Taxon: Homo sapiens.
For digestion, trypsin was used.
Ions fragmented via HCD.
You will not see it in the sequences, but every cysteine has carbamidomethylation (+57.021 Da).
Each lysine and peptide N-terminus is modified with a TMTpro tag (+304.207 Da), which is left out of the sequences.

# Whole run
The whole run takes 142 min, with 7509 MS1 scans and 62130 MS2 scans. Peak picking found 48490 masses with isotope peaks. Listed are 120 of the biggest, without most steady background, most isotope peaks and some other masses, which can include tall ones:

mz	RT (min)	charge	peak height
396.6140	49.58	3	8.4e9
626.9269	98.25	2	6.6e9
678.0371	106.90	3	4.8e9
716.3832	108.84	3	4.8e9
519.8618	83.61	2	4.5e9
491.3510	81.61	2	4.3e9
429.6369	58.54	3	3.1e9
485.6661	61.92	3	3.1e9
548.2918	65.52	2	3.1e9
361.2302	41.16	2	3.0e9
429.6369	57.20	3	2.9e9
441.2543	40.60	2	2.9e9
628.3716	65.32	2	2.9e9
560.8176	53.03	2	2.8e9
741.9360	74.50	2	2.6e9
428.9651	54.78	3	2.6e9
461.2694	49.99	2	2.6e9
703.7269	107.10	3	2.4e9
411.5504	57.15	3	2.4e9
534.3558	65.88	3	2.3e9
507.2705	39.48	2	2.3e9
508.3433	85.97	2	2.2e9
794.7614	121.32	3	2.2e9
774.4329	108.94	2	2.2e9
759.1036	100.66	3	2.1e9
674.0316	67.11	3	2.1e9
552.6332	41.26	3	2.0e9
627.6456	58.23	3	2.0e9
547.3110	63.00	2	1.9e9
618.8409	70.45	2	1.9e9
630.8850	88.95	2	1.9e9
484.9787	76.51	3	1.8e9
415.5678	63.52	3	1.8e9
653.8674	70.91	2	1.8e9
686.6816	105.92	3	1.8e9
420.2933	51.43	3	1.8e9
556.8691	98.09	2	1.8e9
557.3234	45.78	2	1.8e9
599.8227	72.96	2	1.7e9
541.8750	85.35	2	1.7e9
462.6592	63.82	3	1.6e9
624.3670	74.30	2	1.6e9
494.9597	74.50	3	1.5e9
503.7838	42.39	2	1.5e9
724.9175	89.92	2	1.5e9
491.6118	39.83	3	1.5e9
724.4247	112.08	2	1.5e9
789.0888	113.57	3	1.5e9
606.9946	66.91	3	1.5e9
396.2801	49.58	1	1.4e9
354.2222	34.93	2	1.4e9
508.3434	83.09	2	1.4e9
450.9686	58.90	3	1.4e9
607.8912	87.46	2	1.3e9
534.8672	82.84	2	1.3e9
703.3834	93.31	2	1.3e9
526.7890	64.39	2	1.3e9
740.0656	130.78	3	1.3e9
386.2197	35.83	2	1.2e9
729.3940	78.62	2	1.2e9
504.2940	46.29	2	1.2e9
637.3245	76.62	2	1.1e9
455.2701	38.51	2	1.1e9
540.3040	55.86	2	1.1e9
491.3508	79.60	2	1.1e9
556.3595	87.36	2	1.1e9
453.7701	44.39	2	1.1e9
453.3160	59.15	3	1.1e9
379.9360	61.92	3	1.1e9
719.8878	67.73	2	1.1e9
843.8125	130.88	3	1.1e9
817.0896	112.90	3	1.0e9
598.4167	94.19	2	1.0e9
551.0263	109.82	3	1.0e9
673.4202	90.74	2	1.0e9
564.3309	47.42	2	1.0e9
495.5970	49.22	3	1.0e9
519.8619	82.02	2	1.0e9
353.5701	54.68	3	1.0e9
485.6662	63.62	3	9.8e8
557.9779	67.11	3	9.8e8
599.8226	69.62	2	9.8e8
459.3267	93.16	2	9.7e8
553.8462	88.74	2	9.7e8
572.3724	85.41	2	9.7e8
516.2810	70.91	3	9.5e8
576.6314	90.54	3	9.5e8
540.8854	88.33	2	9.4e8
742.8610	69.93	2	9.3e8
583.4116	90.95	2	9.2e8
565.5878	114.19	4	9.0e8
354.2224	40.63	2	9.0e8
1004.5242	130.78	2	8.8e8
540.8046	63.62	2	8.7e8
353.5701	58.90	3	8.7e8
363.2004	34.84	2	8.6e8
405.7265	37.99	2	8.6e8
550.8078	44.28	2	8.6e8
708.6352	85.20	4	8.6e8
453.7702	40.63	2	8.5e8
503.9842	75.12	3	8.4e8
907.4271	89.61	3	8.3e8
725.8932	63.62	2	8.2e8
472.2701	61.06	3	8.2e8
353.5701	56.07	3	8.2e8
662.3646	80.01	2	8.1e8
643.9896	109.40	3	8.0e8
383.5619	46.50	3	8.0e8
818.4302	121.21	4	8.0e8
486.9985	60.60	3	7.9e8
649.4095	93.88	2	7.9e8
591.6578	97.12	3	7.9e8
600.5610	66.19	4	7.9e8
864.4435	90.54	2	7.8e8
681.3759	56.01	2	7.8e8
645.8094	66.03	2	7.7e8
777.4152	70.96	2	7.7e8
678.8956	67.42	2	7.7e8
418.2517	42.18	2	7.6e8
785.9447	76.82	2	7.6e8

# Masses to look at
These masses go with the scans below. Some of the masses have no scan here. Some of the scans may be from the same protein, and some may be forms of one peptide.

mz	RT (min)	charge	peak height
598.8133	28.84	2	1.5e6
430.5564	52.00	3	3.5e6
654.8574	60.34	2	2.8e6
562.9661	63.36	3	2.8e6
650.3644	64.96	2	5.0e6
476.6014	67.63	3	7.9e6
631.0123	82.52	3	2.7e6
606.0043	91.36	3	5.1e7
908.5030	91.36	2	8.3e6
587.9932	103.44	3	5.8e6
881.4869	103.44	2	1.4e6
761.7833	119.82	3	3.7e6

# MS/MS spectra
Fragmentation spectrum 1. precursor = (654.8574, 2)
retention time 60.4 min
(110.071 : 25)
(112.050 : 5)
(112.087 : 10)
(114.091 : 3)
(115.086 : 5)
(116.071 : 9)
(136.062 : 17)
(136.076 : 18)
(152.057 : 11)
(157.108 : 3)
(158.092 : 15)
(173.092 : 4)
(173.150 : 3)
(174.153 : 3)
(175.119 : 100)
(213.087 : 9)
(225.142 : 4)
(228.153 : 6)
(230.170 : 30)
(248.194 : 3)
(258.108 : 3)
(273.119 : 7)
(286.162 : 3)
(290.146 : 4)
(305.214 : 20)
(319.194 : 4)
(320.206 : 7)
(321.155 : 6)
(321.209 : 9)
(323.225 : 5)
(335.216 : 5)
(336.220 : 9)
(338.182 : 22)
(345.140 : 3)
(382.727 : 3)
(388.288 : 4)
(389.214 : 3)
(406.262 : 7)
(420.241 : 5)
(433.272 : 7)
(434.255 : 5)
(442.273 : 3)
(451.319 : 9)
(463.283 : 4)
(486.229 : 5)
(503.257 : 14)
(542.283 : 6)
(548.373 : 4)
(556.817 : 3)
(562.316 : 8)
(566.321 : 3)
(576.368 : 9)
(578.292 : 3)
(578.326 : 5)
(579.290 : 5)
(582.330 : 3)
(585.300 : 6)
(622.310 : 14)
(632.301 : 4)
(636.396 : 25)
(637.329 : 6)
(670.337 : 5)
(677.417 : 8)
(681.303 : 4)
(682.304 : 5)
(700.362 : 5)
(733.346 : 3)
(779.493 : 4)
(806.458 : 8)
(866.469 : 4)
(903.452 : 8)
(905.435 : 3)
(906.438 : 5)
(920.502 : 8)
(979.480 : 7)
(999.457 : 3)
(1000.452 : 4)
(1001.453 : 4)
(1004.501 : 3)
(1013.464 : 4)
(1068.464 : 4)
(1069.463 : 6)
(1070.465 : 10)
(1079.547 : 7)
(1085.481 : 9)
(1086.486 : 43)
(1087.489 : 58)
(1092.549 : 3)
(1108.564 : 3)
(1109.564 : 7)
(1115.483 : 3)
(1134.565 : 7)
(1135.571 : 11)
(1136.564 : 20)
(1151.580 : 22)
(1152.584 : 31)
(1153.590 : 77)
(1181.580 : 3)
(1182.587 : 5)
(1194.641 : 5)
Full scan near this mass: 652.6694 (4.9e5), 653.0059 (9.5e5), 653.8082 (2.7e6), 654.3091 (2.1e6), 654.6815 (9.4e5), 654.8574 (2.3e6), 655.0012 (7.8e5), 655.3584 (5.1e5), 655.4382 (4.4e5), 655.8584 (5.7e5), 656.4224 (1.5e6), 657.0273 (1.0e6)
Peak assignments:
* 175.12 = y1 +R
* 290.15 = y2 +D
* 389.21 = y3 +V
* 503.26 = y4 +N
* 632.30 = y5 +E
* 733.35 = y6 +T
* 903.45 = y8 +GL
* 406.26 = b1 +T
* 463.28 = b2 +G
* 576.37 = b3 +L
* 677.42 = b4 +T
* 806.46 = b5 +E
* 920.50 = b6 +N
* 157.11 = y1-18
* 158.09 = y1-17
* 273.12 = y2-17
* 486.23 = y4-17
* 548.37 = a3
* 345.14 = int(TEN)
* 112.09 = immonium R-17
* 305.21 = tag ion
Likeliest peptide: TGLTENVDR
Est. probability: 0.99
From: Zinc finger protein 318 (ZNF318, Q5VUA4)

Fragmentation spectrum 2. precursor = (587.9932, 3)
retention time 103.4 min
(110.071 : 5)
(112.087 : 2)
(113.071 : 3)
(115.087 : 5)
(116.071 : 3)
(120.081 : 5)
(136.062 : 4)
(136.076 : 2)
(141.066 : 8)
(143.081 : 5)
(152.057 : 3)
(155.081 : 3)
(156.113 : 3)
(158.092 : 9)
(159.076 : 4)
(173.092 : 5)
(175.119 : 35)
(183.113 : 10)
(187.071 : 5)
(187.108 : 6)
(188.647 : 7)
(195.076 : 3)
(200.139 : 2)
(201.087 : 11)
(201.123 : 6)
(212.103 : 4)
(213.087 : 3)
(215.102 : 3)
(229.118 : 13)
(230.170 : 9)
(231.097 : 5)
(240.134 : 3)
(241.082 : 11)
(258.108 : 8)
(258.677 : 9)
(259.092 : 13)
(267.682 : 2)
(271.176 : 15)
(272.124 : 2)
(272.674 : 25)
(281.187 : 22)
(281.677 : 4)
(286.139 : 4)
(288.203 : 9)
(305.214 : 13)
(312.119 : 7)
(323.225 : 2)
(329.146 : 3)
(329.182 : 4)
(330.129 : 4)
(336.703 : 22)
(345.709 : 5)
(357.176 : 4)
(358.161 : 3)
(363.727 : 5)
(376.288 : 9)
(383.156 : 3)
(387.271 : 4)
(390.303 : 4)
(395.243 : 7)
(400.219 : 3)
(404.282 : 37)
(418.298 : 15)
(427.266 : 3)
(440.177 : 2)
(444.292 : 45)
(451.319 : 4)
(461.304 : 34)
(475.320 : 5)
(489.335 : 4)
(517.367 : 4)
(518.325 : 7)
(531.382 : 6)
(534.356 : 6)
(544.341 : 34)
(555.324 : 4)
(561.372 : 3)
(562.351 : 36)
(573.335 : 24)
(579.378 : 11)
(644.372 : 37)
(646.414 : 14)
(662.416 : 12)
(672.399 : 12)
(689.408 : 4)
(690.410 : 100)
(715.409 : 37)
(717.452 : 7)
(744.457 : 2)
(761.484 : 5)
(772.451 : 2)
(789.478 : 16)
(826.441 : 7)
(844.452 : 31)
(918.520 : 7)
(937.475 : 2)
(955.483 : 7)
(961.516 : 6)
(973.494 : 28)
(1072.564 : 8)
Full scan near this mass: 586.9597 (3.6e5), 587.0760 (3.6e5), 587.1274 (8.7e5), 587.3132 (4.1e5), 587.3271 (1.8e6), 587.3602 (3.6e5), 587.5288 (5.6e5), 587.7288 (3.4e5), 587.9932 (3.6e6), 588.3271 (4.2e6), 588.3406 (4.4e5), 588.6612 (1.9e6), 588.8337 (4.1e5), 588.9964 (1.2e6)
Peak assignments:
* 175.12 = y1 +R
* 288.20 = y2 +L
* 387.27 = y3 +V
* 444.29 = y4 +G
* 573.34 = y5 +E
* 644.37 = y6 +A
* 715.41 = y7 +A
* 844.45 = y8 +E
* 973.49 = y9 +E
* 1072.56 = y10 +V
* 404.28 = b1 +V
* 461.30 = b2 +G
* 562.35 = b3 +T
* 690.41 = b4 +Q
* 789.48 = b5 +V
* 918.52 = b6 +E
* 158.09 = y1-17
* 271.18 = y2-17
* 427.27 = y4-17
* 555.32 = y5-18
* 826.44 = y8-18
* 955.48 = y9-18
* 544.34 = b3-18
* 672.40 = b4-18
* 772.45 = b5-17
* 376.29 = a1
* 534.36 = a3
* 662.42 = a4
* 761.48 = a5
* 115.09 = int(AA-28)
* 141.07 = int(GT-18)
* 143.08 = int(AA)
* 159.08 = int(GT)
* 173.09 = int(EA-28)
* 187.07 = int(EG)
* 201.09 = int(EA)
* 201.12 = int(VE-28)
* 229.12 = int(VE)
* 231.10 = int(EE-28)
* 241.08 = int(EE-18)
* 258.11 = int(AEG)
* 259.09 = int(EE)
* 272.12 = int(EAA)
* 286.14 = int(EGV)
* 312.12 = int(EEA-18)
* 329.15 = int(AAEG)
* 329.18 = int(TQV)
* 330.13 = int(EEA)
* 357.18 = int(QVE)
* 358.16 = int(VEE)
* 112.09 = immonium R-17
* 305.21 = tag ion
Likeliest peptide: VGTQVEEAAEGVLR
Est. probability: 0.99
From: E3 ubiquitin-protein ligase TRIM56 (TRIM56, Q9BRZ2)

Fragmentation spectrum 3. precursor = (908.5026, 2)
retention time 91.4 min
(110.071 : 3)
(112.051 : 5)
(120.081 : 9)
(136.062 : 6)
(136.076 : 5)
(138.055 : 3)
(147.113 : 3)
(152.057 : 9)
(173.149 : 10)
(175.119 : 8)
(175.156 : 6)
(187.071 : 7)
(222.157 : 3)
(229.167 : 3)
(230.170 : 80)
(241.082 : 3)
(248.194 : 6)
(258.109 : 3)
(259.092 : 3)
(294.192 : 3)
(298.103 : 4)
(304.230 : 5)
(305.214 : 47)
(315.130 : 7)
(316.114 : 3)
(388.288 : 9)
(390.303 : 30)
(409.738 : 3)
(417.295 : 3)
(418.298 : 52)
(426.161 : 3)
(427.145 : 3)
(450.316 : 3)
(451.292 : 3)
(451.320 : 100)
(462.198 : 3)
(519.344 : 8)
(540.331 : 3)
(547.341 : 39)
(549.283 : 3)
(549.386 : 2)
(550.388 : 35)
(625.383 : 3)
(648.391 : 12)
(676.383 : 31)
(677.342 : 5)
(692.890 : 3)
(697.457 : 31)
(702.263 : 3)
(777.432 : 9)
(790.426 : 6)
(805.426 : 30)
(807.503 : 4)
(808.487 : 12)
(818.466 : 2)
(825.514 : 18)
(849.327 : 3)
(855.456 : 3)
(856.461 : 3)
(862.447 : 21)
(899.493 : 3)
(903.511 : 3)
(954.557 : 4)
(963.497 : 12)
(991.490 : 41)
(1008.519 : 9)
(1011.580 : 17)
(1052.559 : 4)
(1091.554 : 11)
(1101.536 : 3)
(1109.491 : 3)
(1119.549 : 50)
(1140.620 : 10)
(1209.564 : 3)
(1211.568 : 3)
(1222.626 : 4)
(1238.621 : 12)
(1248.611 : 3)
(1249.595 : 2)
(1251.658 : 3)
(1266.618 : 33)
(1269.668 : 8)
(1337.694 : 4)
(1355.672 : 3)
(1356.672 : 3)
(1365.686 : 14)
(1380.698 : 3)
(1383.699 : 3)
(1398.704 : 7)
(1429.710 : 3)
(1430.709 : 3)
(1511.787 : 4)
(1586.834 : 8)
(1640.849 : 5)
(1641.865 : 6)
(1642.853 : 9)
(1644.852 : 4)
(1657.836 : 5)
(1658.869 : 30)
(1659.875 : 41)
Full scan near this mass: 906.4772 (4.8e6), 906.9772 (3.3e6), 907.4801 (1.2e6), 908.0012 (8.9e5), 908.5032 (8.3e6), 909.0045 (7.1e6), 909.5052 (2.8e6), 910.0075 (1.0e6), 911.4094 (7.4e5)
Peak assignments:
* 451.32 = y1 +K
* 550.39 = y2 +V
* 697.46 = y3 +F
* 825.51 = y4 +Q
* 954.56 = y5 +E
* 1011.58 = y6 +G
* 1140.62 = y7 +E
* 1269.67 = y8 +E
* 1398.70 = y9 +E
* 418.30 = b1 +L
* 547.34 = b2 +E
* 676.38 = b3 +E
* 805.43 = b4 +E
* 862.45 = b5 +G
* 991.49 = b6 +E
* 1119.55 = b7 +Q
* 1266.62 = b8 +F
* 1365.69 = b9 +V
* 807.50 = y4-18
* 808.49 = y4-17
* 1251.66 = y8-18
* 1380.70 = y9-18
* 1101.54 = b7-18
* 1248.61 = b8-18
* 1249.60 = b8-17
* 390.30 = a1
* 519.34 = a2
* 648.39 = a3
* 777.43 = a4
* 963.50 = a6
* 1091.55 = a7
* 1238.62 = a8
* 1337.69 = a9
* 899.49 = precursor-18^2+
* 187.07 = int(EG)
* 241.08 = int(EE-18)
* 258.11 = int(EQ)
* 259.09 = int(EE)
* 298.10 = int(EEG-18)
* 315.13 = int(GEQ)
* 316.11 = int(EEG)
* 462.20 = int(GEQF)
* 120.08 = immonium F
* 305.21 = tag ion
Likeliest peptide: LEEEGEQFVK
Est. probability: 0.99
From: Sterol carrier protein 2 (SCP2, P22307)

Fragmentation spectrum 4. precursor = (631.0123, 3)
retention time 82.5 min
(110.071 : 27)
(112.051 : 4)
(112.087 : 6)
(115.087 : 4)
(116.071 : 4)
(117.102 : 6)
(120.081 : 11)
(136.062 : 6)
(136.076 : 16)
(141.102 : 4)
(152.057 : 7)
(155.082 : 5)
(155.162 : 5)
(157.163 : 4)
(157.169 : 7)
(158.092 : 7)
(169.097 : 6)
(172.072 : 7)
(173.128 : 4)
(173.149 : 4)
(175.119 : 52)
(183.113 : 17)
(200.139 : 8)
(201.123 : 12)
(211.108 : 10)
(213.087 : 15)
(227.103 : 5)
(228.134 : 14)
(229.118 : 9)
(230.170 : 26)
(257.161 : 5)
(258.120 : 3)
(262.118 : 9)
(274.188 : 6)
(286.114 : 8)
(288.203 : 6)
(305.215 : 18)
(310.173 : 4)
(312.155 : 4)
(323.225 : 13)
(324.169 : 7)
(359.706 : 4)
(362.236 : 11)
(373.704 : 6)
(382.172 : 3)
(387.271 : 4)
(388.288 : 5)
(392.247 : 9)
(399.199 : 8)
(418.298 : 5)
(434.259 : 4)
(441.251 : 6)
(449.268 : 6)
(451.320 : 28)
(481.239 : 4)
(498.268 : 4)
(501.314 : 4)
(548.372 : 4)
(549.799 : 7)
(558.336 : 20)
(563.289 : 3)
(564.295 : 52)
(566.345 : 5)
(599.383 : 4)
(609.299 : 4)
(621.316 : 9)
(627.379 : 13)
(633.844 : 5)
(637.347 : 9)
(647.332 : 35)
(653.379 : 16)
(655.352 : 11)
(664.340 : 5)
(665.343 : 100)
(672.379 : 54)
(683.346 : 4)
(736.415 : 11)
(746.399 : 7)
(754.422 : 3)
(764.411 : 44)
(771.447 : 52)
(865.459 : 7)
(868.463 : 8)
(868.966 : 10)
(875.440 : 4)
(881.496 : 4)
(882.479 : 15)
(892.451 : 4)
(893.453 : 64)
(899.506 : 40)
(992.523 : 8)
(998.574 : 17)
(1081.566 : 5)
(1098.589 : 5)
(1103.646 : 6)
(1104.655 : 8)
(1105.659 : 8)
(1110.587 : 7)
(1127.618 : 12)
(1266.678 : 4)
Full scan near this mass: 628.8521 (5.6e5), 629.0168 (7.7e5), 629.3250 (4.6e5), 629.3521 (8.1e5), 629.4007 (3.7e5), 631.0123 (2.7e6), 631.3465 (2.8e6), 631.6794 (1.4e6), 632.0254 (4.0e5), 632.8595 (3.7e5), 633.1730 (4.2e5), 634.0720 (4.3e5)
Peak assignments:
* 175.12 = y1 +R
* 274.19 = y2 +V
* 387.27 = y3 +L
* 501.31 = y4 +N
* 558.34 = y5 +G
* 672.38 = y6 +N
* 771.45 = y7 +V
* 899.51 = y8 +Q
* 998.57 = y9 +V
* 1127.62 = y10 +E
* 392.25 = b1 +S
* 449.27 = b2 +G
* 564.30 = b3 +D
* 665.34 = b4 +T
* 764.41 = b5 +V
* 893.45 = b6 +E
* 992.52 = b7 +V
* 158.09 = y1-17
* 257.16 = y2-17
* 655.35 = y6-17
* 754.42 = y7-17
* 882.48 = y8-17
* 1110.59 = y10-17
* 647.33 = b4-18
* 746.40 = b5-18
* 875.44 = b6-18
* 637.35 = a4
* 736.42 = a5
* 865.46 = a6
* 172.07 = int(NG)
* 173.13 = int(TV-28)
* 183.11 = int(TV-18)
* 200.14 = int(VQ-28)
* 201.12 = int(TV)
* 211.11 = int(VE-18)
* 228.13 = int(VQ)
* 229.12 = int(VE)
* 286.11 = int(NGN)
* 399.20 = int(QVNG)
* 112.09 = immonium R-17
* 305.22 = tag ion
Likeliest peptide: SGDTVEVQVNGNLVR
Est. probability: 0.99
From: Proton-coupled zinc antiporter SLC30A1 (SLC30A1, Q9Y6M5)

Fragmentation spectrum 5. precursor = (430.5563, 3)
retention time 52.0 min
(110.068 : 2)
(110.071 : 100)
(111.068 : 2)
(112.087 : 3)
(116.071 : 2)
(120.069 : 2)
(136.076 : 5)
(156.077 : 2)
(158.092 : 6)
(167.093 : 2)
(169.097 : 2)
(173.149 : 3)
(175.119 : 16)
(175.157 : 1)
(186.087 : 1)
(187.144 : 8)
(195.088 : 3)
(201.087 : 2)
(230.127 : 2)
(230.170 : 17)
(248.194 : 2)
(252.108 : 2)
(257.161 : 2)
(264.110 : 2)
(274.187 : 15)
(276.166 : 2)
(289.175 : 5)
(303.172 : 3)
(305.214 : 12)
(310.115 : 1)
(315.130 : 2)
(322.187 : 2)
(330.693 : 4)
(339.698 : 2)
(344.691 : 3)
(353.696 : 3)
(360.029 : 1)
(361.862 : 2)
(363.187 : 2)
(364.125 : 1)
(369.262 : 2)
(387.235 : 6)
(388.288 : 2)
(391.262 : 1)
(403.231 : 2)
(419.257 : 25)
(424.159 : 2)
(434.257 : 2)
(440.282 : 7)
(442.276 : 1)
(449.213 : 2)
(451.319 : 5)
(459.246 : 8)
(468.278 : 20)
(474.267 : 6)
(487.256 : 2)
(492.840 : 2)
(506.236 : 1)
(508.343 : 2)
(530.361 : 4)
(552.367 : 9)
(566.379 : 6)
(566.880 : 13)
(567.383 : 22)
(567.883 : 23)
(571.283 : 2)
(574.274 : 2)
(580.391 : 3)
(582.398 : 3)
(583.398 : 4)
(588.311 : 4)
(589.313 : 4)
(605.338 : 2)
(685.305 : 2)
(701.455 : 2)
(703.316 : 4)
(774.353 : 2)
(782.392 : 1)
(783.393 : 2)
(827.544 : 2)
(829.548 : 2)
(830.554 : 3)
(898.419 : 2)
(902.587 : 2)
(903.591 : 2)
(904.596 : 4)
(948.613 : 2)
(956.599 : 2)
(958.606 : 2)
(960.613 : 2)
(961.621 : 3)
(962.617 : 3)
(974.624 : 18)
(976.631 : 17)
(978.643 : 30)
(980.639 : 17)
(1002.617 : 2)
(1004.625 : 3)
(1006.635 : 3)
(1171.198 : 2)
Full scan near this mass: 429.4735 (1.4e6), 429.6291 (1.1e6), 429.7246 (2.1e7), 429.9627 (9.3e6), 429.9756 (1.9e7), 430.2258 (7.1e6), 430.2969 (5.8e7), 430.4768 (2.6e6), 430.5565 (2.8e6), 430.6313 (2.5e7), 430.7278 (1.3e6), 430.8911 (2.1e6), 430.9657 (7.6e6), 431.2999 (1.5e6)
Peak assignments:
* 175.12 = y1 +R
* 322.19 = y2 +F
* 459.25 = y3 +H
* 230.13 = y3^2+
* 574.27 = y4 +D
* 703.32 = y5 +E
* 774.35 = y6 +A
* 419.26 = b1 +N
* 158.09 = y1-17
* 685.31 = y5-18
* 391.26 = a1
* 110.07 = immonium H
* 112.09 = immonium R-17
* 305.21 = tag ion
Likeliest peptide: NPAEDHFR
Est. probability: 0.99
From: Threonylcarbamoyladenosine tRNA methylthiotransferase (CDKAL1, Q5VV42)

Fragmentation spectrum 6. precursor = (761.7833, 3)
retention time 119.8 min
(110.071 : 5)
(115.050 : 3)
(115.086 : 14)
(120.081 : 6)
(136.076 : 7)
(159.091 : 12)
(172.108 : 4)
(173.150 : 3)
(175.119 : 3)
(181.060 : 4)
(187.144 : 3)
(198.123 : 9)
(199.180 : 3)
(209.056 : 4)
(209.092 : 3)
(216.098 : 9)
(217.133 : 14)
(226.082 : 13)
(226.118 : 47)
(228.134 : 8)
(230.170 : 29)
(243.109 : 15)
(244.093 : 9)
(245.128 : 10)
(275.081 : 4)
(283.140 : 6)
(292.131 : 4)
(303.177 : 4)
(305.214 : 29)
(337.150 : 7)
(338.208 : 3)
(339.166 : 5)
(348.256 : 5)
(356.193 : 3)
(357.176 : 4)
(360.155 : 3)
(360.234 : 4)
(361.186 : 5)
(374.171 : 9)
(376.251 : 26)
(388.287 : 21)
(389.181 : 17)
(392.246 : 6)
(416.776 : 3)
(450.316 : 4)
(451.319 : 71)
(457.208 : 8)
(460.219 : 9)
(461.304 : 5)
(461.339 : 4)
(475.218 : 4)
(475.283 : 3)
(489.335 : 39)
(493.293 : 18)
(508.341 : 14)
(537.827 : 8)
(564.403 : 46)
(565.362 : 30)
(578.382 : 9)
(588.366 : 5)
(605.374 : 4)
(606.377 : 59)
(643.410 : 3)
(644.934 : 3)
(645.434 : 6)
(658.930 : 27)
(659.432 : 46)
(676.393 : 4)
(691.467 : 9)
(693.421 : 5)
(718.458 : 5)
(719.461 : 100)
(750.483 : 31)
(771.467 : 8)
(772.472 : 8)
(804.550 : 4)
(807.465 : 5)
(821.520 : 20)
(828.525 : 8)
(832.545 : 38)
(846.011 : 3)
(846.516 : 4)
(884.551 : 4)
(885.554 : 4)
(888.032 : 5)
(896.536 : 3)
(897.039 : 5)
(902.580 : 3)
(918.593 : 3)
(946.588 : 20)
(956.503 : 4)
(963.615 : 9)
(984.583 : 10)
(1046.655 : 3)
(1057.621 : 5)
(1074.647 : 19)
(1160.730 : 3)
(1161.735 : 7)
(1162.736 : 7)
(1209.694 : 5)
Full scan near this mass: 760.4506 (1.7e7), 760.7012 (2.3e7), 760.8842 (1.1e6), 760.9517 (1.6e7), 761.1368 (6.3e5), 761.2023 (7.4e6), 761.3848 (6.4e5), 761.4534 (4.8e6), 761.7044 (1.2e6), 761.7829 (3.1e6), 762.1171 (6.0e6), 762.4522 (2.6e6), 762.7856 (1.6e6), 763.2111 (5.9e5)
Peak assignments:
* 451.32 = y1 +K
* 564.40 = y2 +L
* 750.48 = y3 +W
* 821.52 = y4 +A
* 984.58 = y5 +Y
* 1209.69 = y7 +PQ
* 392.25 = b1 +S
* 493.29 = b2 +T
* 606.38 = b3 +L
* 719.46 = b4 +L
* 832.55 = b5 +I
* 946.59 = b6 +N
* 1074.65 = b7 +Q
* 475.28 = b2-18
* 588.37 = b3-18
* 1057.62 = b7-17
* 578.38 = a3
* 691.47 = a4
* 804.55 = a5
* 918.59 = a6
* 1046.66 = a7
* 198.12 = int(QP-28)
* 226.12 = int(QP)
* 228.13 = int(IN)
* 243.11 = int(NQ)
* 292.13 = int(QY)
* 356.19 = int(INQ)
* 389.18 = int(PQY)
* 460.22 = int(PQYA)
* 136.08 = immonium Y
* 159.09 = immonium W
* 305.21 = tag ion
Likeliest peptide: STLLINQPQYAWLK
Est. probability: 0.99
From: Alpha-aminoadipic semialdehyde dehydrogenase (ALDH7A1, P49419)
Probably mixed in: ALPGQLKPFETLLSQNQGGK, 4+, precursor 760.45. Ions: b2 489.34, y2 508.34, y3 565.36, b4 643.41, y4 693.42, b5 771.47, y5 807.47, b6 884.55

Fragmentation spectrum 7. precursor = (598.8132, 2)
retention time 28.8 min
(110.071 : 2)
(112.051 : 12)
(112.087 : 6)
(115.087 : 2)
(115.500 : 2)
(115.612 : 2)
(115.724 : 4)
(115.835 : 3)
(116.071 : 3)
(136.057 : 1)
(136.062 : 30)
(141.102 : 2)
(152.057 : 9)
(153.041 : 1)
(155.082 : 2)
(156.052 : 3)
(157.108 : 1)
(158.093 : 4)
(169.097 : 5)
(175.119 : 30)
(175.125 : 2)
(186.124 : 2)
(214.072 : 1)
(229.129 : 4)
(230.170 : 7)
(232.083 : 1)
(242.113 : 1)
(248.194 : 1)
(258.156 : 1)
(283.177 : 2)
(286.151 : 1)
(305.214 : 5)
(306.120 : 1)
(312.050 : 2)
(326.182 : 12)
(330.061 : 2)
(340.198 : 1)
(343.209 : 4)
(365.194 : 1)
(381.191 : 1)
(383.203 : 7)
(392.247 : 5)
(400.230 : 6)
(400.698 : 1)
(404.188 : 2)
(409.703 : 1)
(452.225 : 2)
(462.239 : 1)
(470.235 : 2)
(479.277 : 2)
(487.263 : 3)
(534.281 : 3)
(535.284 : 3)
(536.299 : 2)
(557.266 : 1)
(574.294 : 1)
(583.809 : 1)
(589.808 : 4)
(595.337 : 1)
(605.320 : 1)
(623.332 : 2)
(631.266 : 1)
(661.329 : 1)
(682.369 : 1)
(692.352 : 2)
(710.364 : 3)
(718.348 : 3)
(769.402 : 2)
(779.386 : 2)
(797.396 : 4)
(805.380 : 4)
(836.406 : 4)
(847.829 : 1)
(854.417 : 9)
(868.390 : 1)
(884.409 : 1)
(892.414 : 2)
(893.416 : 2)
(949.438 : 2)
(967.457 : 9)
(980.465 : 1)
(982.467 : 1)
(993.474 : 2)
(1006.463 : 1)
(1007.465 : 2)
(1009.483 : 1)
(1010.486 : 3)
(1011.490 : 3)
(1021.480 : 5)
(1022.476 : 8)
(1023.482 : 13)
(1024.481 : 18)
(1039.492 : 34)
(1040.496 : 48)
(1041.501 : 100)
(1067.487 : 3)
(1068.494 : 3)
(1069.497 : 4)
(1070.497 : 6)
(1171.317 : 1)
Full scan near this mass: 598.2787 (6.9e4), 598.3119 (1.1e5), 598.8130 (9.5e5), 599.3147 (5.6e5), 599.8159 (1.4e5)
Peak assignments:
* 175.12 = y1 +R
* 343.21 = y3 +PA
* 400.23 = y4 +G
* 487.26 = y5 +S
* 574.29 = y6 +S
* 661.33 = y7 +S
* 718.35 = y8 +G
* 805.38 = y9 +S
* 392.25 = b1 +S
* 479.28 = b2 +S
* 536.30 = b3 +G
* 623.33 = b4 +S
* 710.36 = b5 +S
* 797.40 = b6 +S
* 854.42 = b7 +G
* 157.11 = y1-18
* 158.09 = y1-17
* 229.13 = y2-17
* 326.18 = y3-17
* 383.20 = y4-17
* 470.24 = y5-17
* 557.27 = y6-17
* 605.32 = b4-18
* 692.35 = b5-18
* 779.39 = b6-18
* 836.41 = b7-18
* 595.34 = a4
* 682.37 = a5
* 769.40 = a6
* 589.81 = precursor-18^2+
* 242.11 = int(SGP)
* 112.09 = immonium R-17
* 305.21 = tag ion
Likeliest peptide: SSGSSSGPAR
Est. probability: 0.99
From: Zinc finger protein 318 (ZNF318, Q5VUA4)

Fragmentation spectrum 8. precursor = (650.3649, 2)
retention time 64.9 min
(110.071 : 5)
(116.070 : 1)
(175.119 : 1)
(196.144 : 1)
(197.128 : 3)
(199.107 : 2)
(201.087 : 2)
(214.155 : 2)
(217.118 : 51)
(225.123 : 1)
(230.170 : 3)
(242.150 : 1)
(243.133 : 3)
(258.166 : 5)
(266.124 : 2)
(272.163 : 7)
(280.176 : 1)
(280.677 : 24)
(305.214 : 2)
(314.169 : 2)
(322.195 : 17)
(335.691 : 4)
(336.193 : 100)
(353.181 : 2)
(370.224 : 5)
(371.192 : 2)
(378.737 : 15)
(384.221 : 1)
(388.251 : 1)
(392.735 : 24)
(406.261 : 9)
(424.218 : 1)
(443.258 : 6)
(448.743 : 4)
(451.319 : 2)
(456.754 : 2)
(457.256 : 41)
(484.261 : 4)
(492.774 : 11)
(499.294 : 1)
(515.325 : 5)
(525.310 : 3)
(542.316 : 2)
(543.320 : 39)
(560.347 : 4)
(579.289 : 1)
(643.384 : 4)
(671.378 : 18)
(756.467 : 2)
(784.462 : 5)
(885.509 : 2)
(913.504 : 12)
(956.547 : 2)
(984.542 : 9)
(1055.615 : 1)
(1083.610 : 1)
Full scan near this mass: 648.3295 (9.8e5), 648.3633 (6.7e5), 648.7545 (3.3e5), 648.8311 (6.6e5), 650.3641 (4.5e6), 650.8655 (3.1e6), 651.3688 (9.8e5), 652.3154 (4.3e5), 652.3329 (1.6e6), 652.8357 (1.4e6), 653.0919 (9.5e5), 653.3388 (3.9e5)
Peak assignments:
* 217.12 = y2 +PT
* 406.26 = b1 +T
* 543.32 = b2 +H
* 671.38 = b3 +Q
* 784.46 = b4 +I
* 392.74 = b4^2+
* 913.50 = b5 +E
* 457.26 = b5^2+
* 984.54 = b6 +A
* 492.77 = b6^2+
* 1083.61 = b7 +V
* 199.11 = y2-18
* 525.31 = b2-18
* 384.22 = b4-17^2+
* 448.74 = b5-17^2+
* 484.26 = b6-17^2+
* 515.33 = a2
* 643.38 = a3
* 756.47 = a4
* 885.51 = a5
* 956.55 = a6
* 1055.62 = a7
* 197.13 = int(VP)
* 201.09 = int(EA)
* 214.16 = int(QI-28)
* 225.12 = int(IE-18)
* 242.15 = int(QI)
* 243.13 = int(IE)
* 266.12 = int(HQ)
* 314.17 = int(IEA)
* 353.18 = int(QIE-18)
* 371.19 = int(QIE)
* 110.07 = immonium H
* 305.21 = tag ion
Likeliest peptide: THQIEAVPT
Est. probability: 0.99
From: Sterol carrier protein 2 (SCP2, P22307)

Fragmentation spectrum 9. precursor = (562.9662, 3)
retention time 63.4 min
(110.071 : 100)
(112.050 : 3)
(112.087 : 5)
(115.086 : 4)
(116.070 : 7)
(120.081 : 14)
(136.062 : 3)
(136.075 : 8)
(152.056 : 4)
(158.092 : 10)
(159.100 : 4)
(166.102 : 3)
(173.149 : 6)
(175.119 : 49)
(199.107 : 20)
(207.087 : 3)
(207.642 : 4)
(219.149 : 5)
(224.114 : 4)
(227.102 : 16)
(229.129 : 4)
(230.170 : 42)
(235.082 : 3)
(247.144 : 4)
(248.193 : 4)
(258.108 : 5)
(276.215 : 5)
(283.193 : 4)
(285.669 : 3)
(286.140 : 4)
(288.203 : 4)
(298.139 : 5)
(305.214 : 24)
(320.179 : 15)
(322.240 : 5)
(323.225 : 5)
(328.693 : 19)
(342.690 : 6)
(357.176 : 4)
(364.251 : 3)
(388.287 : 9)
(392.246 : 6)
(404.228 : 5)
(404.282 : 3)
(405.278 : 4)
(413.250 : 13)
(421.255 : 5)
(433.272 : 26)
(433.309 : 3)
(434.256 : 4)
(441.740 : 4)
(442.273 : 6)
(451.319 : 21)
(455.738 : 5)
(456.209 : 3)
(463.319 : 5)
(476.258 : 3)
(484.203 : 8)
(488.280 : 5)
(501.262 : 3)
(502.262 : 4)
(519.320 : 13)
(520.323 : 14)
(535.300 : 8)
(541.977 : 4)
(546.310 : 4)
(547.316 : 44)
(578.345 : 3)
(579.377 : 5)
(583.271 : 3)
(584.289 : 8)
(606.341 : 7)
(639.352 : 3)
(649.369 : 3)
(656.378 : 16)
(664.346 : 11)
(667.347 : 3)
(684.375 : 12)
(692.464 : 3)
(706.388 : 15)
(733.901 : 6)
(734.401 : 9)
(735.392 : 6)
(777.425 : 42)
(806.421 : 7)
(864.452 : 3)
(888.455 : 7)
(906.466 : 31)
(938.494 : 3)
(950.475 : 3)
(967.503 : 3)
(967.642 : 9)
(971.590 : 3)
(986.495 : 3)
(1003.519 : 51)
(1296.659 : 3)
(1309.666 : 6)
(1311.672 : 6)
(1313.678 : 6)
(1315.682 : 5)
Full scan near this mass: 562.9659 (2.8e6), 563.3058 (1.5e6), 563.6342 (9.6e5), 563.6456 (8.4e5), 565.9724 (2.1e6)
Peak assignments:
* 175.12 = y1 +R
* 421.26 = y3 +FV
* 520.32 = y4 +V
* 649.37 = y5 +E
* 706.39 = y6 +G
* 777.43 = y7 +A
* 906.47 = y8 +E
* 1003.52 = y9 +P
* 502.26 = y9^2+
* 433.27 = b1 +Q
* 547.32 = b2 +N
* 684.38 = b3 +H
* 342.69 = b3^2+
* 455.74 = b5^2+ +PE
* 584.29 = b8^2+ +AGE
* 158.09 = y1-17
* 404.23 = y3-17
* 888.46 = y8-18
* 986.50 = y9-17
* 667.35 = b3-17
* 405.28 = a1
* 519.32 = a2
* 656.38 = a3
* 199.11 = int(PE-28)
* 219.15 = int(VF-28)
* 227.10 = int(PE)
* 247.14 = int(VF)
* 258.11 = int(EAG)
* 286.14 = int(GEV)
* 298.14 = int(PEA)
* 357.18 = int(AGEV)
* 484.20 = int(PEAGE)
* 583.27 = int(PEAGEV)
* 110.07 = immonium H
* 112.09 = immonium R-17
* 120.08 = immonium F
* 305.21 = tag ion
Likeliest peptide: QNHPEAGEVFVR
Est. probability: 0.99
From: CREB-binding protein (CREBBP, Q92793)

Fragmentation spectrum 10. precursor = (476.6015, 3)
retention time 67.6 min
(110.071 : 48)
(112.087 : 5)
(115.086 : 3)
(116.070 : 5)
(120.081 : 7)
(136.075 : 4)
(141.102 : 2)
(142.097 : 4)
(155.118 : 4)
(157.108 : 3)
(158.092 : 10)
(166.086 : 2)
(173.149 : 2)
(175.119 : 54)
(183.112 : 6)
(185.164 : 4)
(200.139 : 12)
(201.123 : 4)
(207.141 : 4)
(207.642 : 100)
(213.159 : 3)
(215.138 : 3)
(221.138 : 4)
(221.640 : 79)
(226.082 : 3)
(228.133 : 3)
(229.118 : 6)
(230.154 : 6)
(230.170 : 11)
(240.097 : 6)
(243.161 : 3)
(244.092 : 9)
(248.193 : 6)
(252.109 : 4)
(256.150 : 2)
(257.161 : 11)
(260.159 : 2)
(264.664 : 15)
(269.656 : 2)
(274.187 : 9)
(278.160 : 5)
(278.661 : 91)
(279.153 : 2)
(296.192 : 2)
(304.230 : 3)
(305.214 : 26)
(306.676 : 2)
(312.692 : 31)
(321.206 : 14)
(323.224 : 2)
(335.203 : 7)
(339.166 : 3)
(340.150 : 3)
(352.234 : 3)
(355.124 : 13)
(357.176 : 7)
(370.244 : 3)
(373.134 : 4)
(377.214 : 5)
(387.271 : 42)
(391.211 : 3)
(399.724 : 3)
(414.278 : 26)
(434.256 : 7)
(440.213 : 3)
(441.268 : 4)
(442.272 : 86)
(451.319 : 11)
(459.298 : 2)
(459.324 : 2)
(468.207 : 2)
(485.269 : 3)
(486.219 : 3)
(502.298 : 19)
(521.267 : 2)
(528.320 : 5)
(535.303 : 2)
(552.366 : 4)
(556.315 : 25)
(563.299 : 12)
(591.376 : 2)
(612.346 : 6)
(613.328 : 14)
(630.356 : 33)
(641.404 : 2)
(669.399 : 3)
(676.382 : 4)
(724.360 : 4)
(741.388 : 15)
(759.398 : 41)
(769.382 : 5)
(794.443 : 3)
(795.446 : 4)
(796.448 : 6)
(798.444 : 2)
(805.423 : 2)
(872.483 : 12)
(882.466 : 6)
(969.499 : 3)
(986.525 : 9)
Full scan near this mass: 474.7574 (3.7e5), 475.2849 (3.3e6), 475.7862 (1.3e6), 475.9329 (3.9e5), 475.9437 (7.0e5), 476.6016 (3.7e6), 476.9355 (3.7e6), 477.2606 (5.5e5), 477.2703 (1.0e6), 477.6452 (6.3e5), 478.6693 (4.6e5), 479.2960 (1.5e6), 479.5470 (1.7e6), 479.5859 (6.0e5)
Peak assignments:
* 175.12 = y1 +R
* 274.19 = y2 +V
* 387.27 = y3 +L
* 502.30 = y4 +D
* 630.36 = y5 +Q
* 759.40 = y6 +E
* 872.48 = y7 +L
* 986.53 = y8 +N
* 442.27 = b1 +H
* 221.64 = b1^2+
* 556.32 = b2 +N
* 278.66 = b2^2+
* 669.40 = b3 +L
* 335.20 = b3^2+
* 798.44 = b4 +E
* 399.72 = b4^2+
* 521.27 = b6^2+ +QD
* 157.11 = y1-18
* 158.09 = y1-17
* 257.16 = y2-17
* 370.24 = y3-17
* 485.27 = y4-17
* 612.35 = y5-18
* 613.33 = y5-17
* 306.68 = y5-18^2+
* 741.39 = y6-18
* 969.50 = y8-17
* 269.66 = b2-18^2+
* 391.21 = b4-17^2+
* 414.28 = a1
* 528.32 = a2
* 641.40 = a3
* 185.16 = int(LV-28)
* 200.14 = int(NL-28)
* 201.12 = int(DL-28)
* 213.16 = int(LV)
* 228.13 = int(NL)
* 229.12 = int(DL)
* 244.09 = int(QD)
* 339.17 = int(NLE-18)
* 355.12 = int(EQD-18)
* 357.18 = int(NLE)
* 373.13 = int(EQD)
* 486.22 = int(LEQD)
* 110.07 = immonium H
* 112.09 = immonium R-17
* 305.21 = tag ion
Likeliest peptide: HNLEQDLVR
Est. probability: 0.99
From: Serine/threonine-protein kinase TAO1 (TAOK1, Q7L7X3)

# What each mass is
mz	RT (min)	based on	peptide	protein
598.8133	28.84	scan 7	SSGSSSGPAR	ZNF318
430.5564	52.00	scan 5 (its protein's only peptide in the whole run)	NPAEDHFR	CDKAL1 (rests on one peptide)
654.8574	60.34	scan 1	TGLTENVDR	ZNF318
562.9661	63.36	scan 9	QNHPEAGEVFVR	CREBBP
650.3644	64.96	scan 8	THQIEAVPT	SCP2
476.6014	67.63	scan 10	HNLEQDLVR	TAOK1
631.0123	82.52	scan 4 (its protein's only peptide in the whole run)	SGDTVEVQVNGNLVR	SLC30A1 (rests on one peptide)
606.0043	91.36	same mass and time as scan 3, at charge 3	LEEEGEQFVK	SCP2
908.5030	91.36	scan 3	LEEEGEQFVK	SCP2
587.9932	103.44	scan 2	VGTQVEEAAEGVLR	TRIM56
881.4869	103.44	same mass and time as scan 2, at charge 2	VGTQVEEAAEGVLR	TRIM56
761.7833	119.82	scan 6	STLLINQPQYAWLK	ALDH7A1

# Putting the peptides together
- Scans 1 and 7: 2 peptides of Zinc finger protein 318 (ZNF318, Q5VUA4). These scans cover residues 28-37 and 2107-2115 of its 2279 residues.
- Scans 3 and 8: 2 peptides of Sterol carrier protein 2 (SCP2, P22307). These scans cover residues 416-424 and 444-453 of its 547 residues.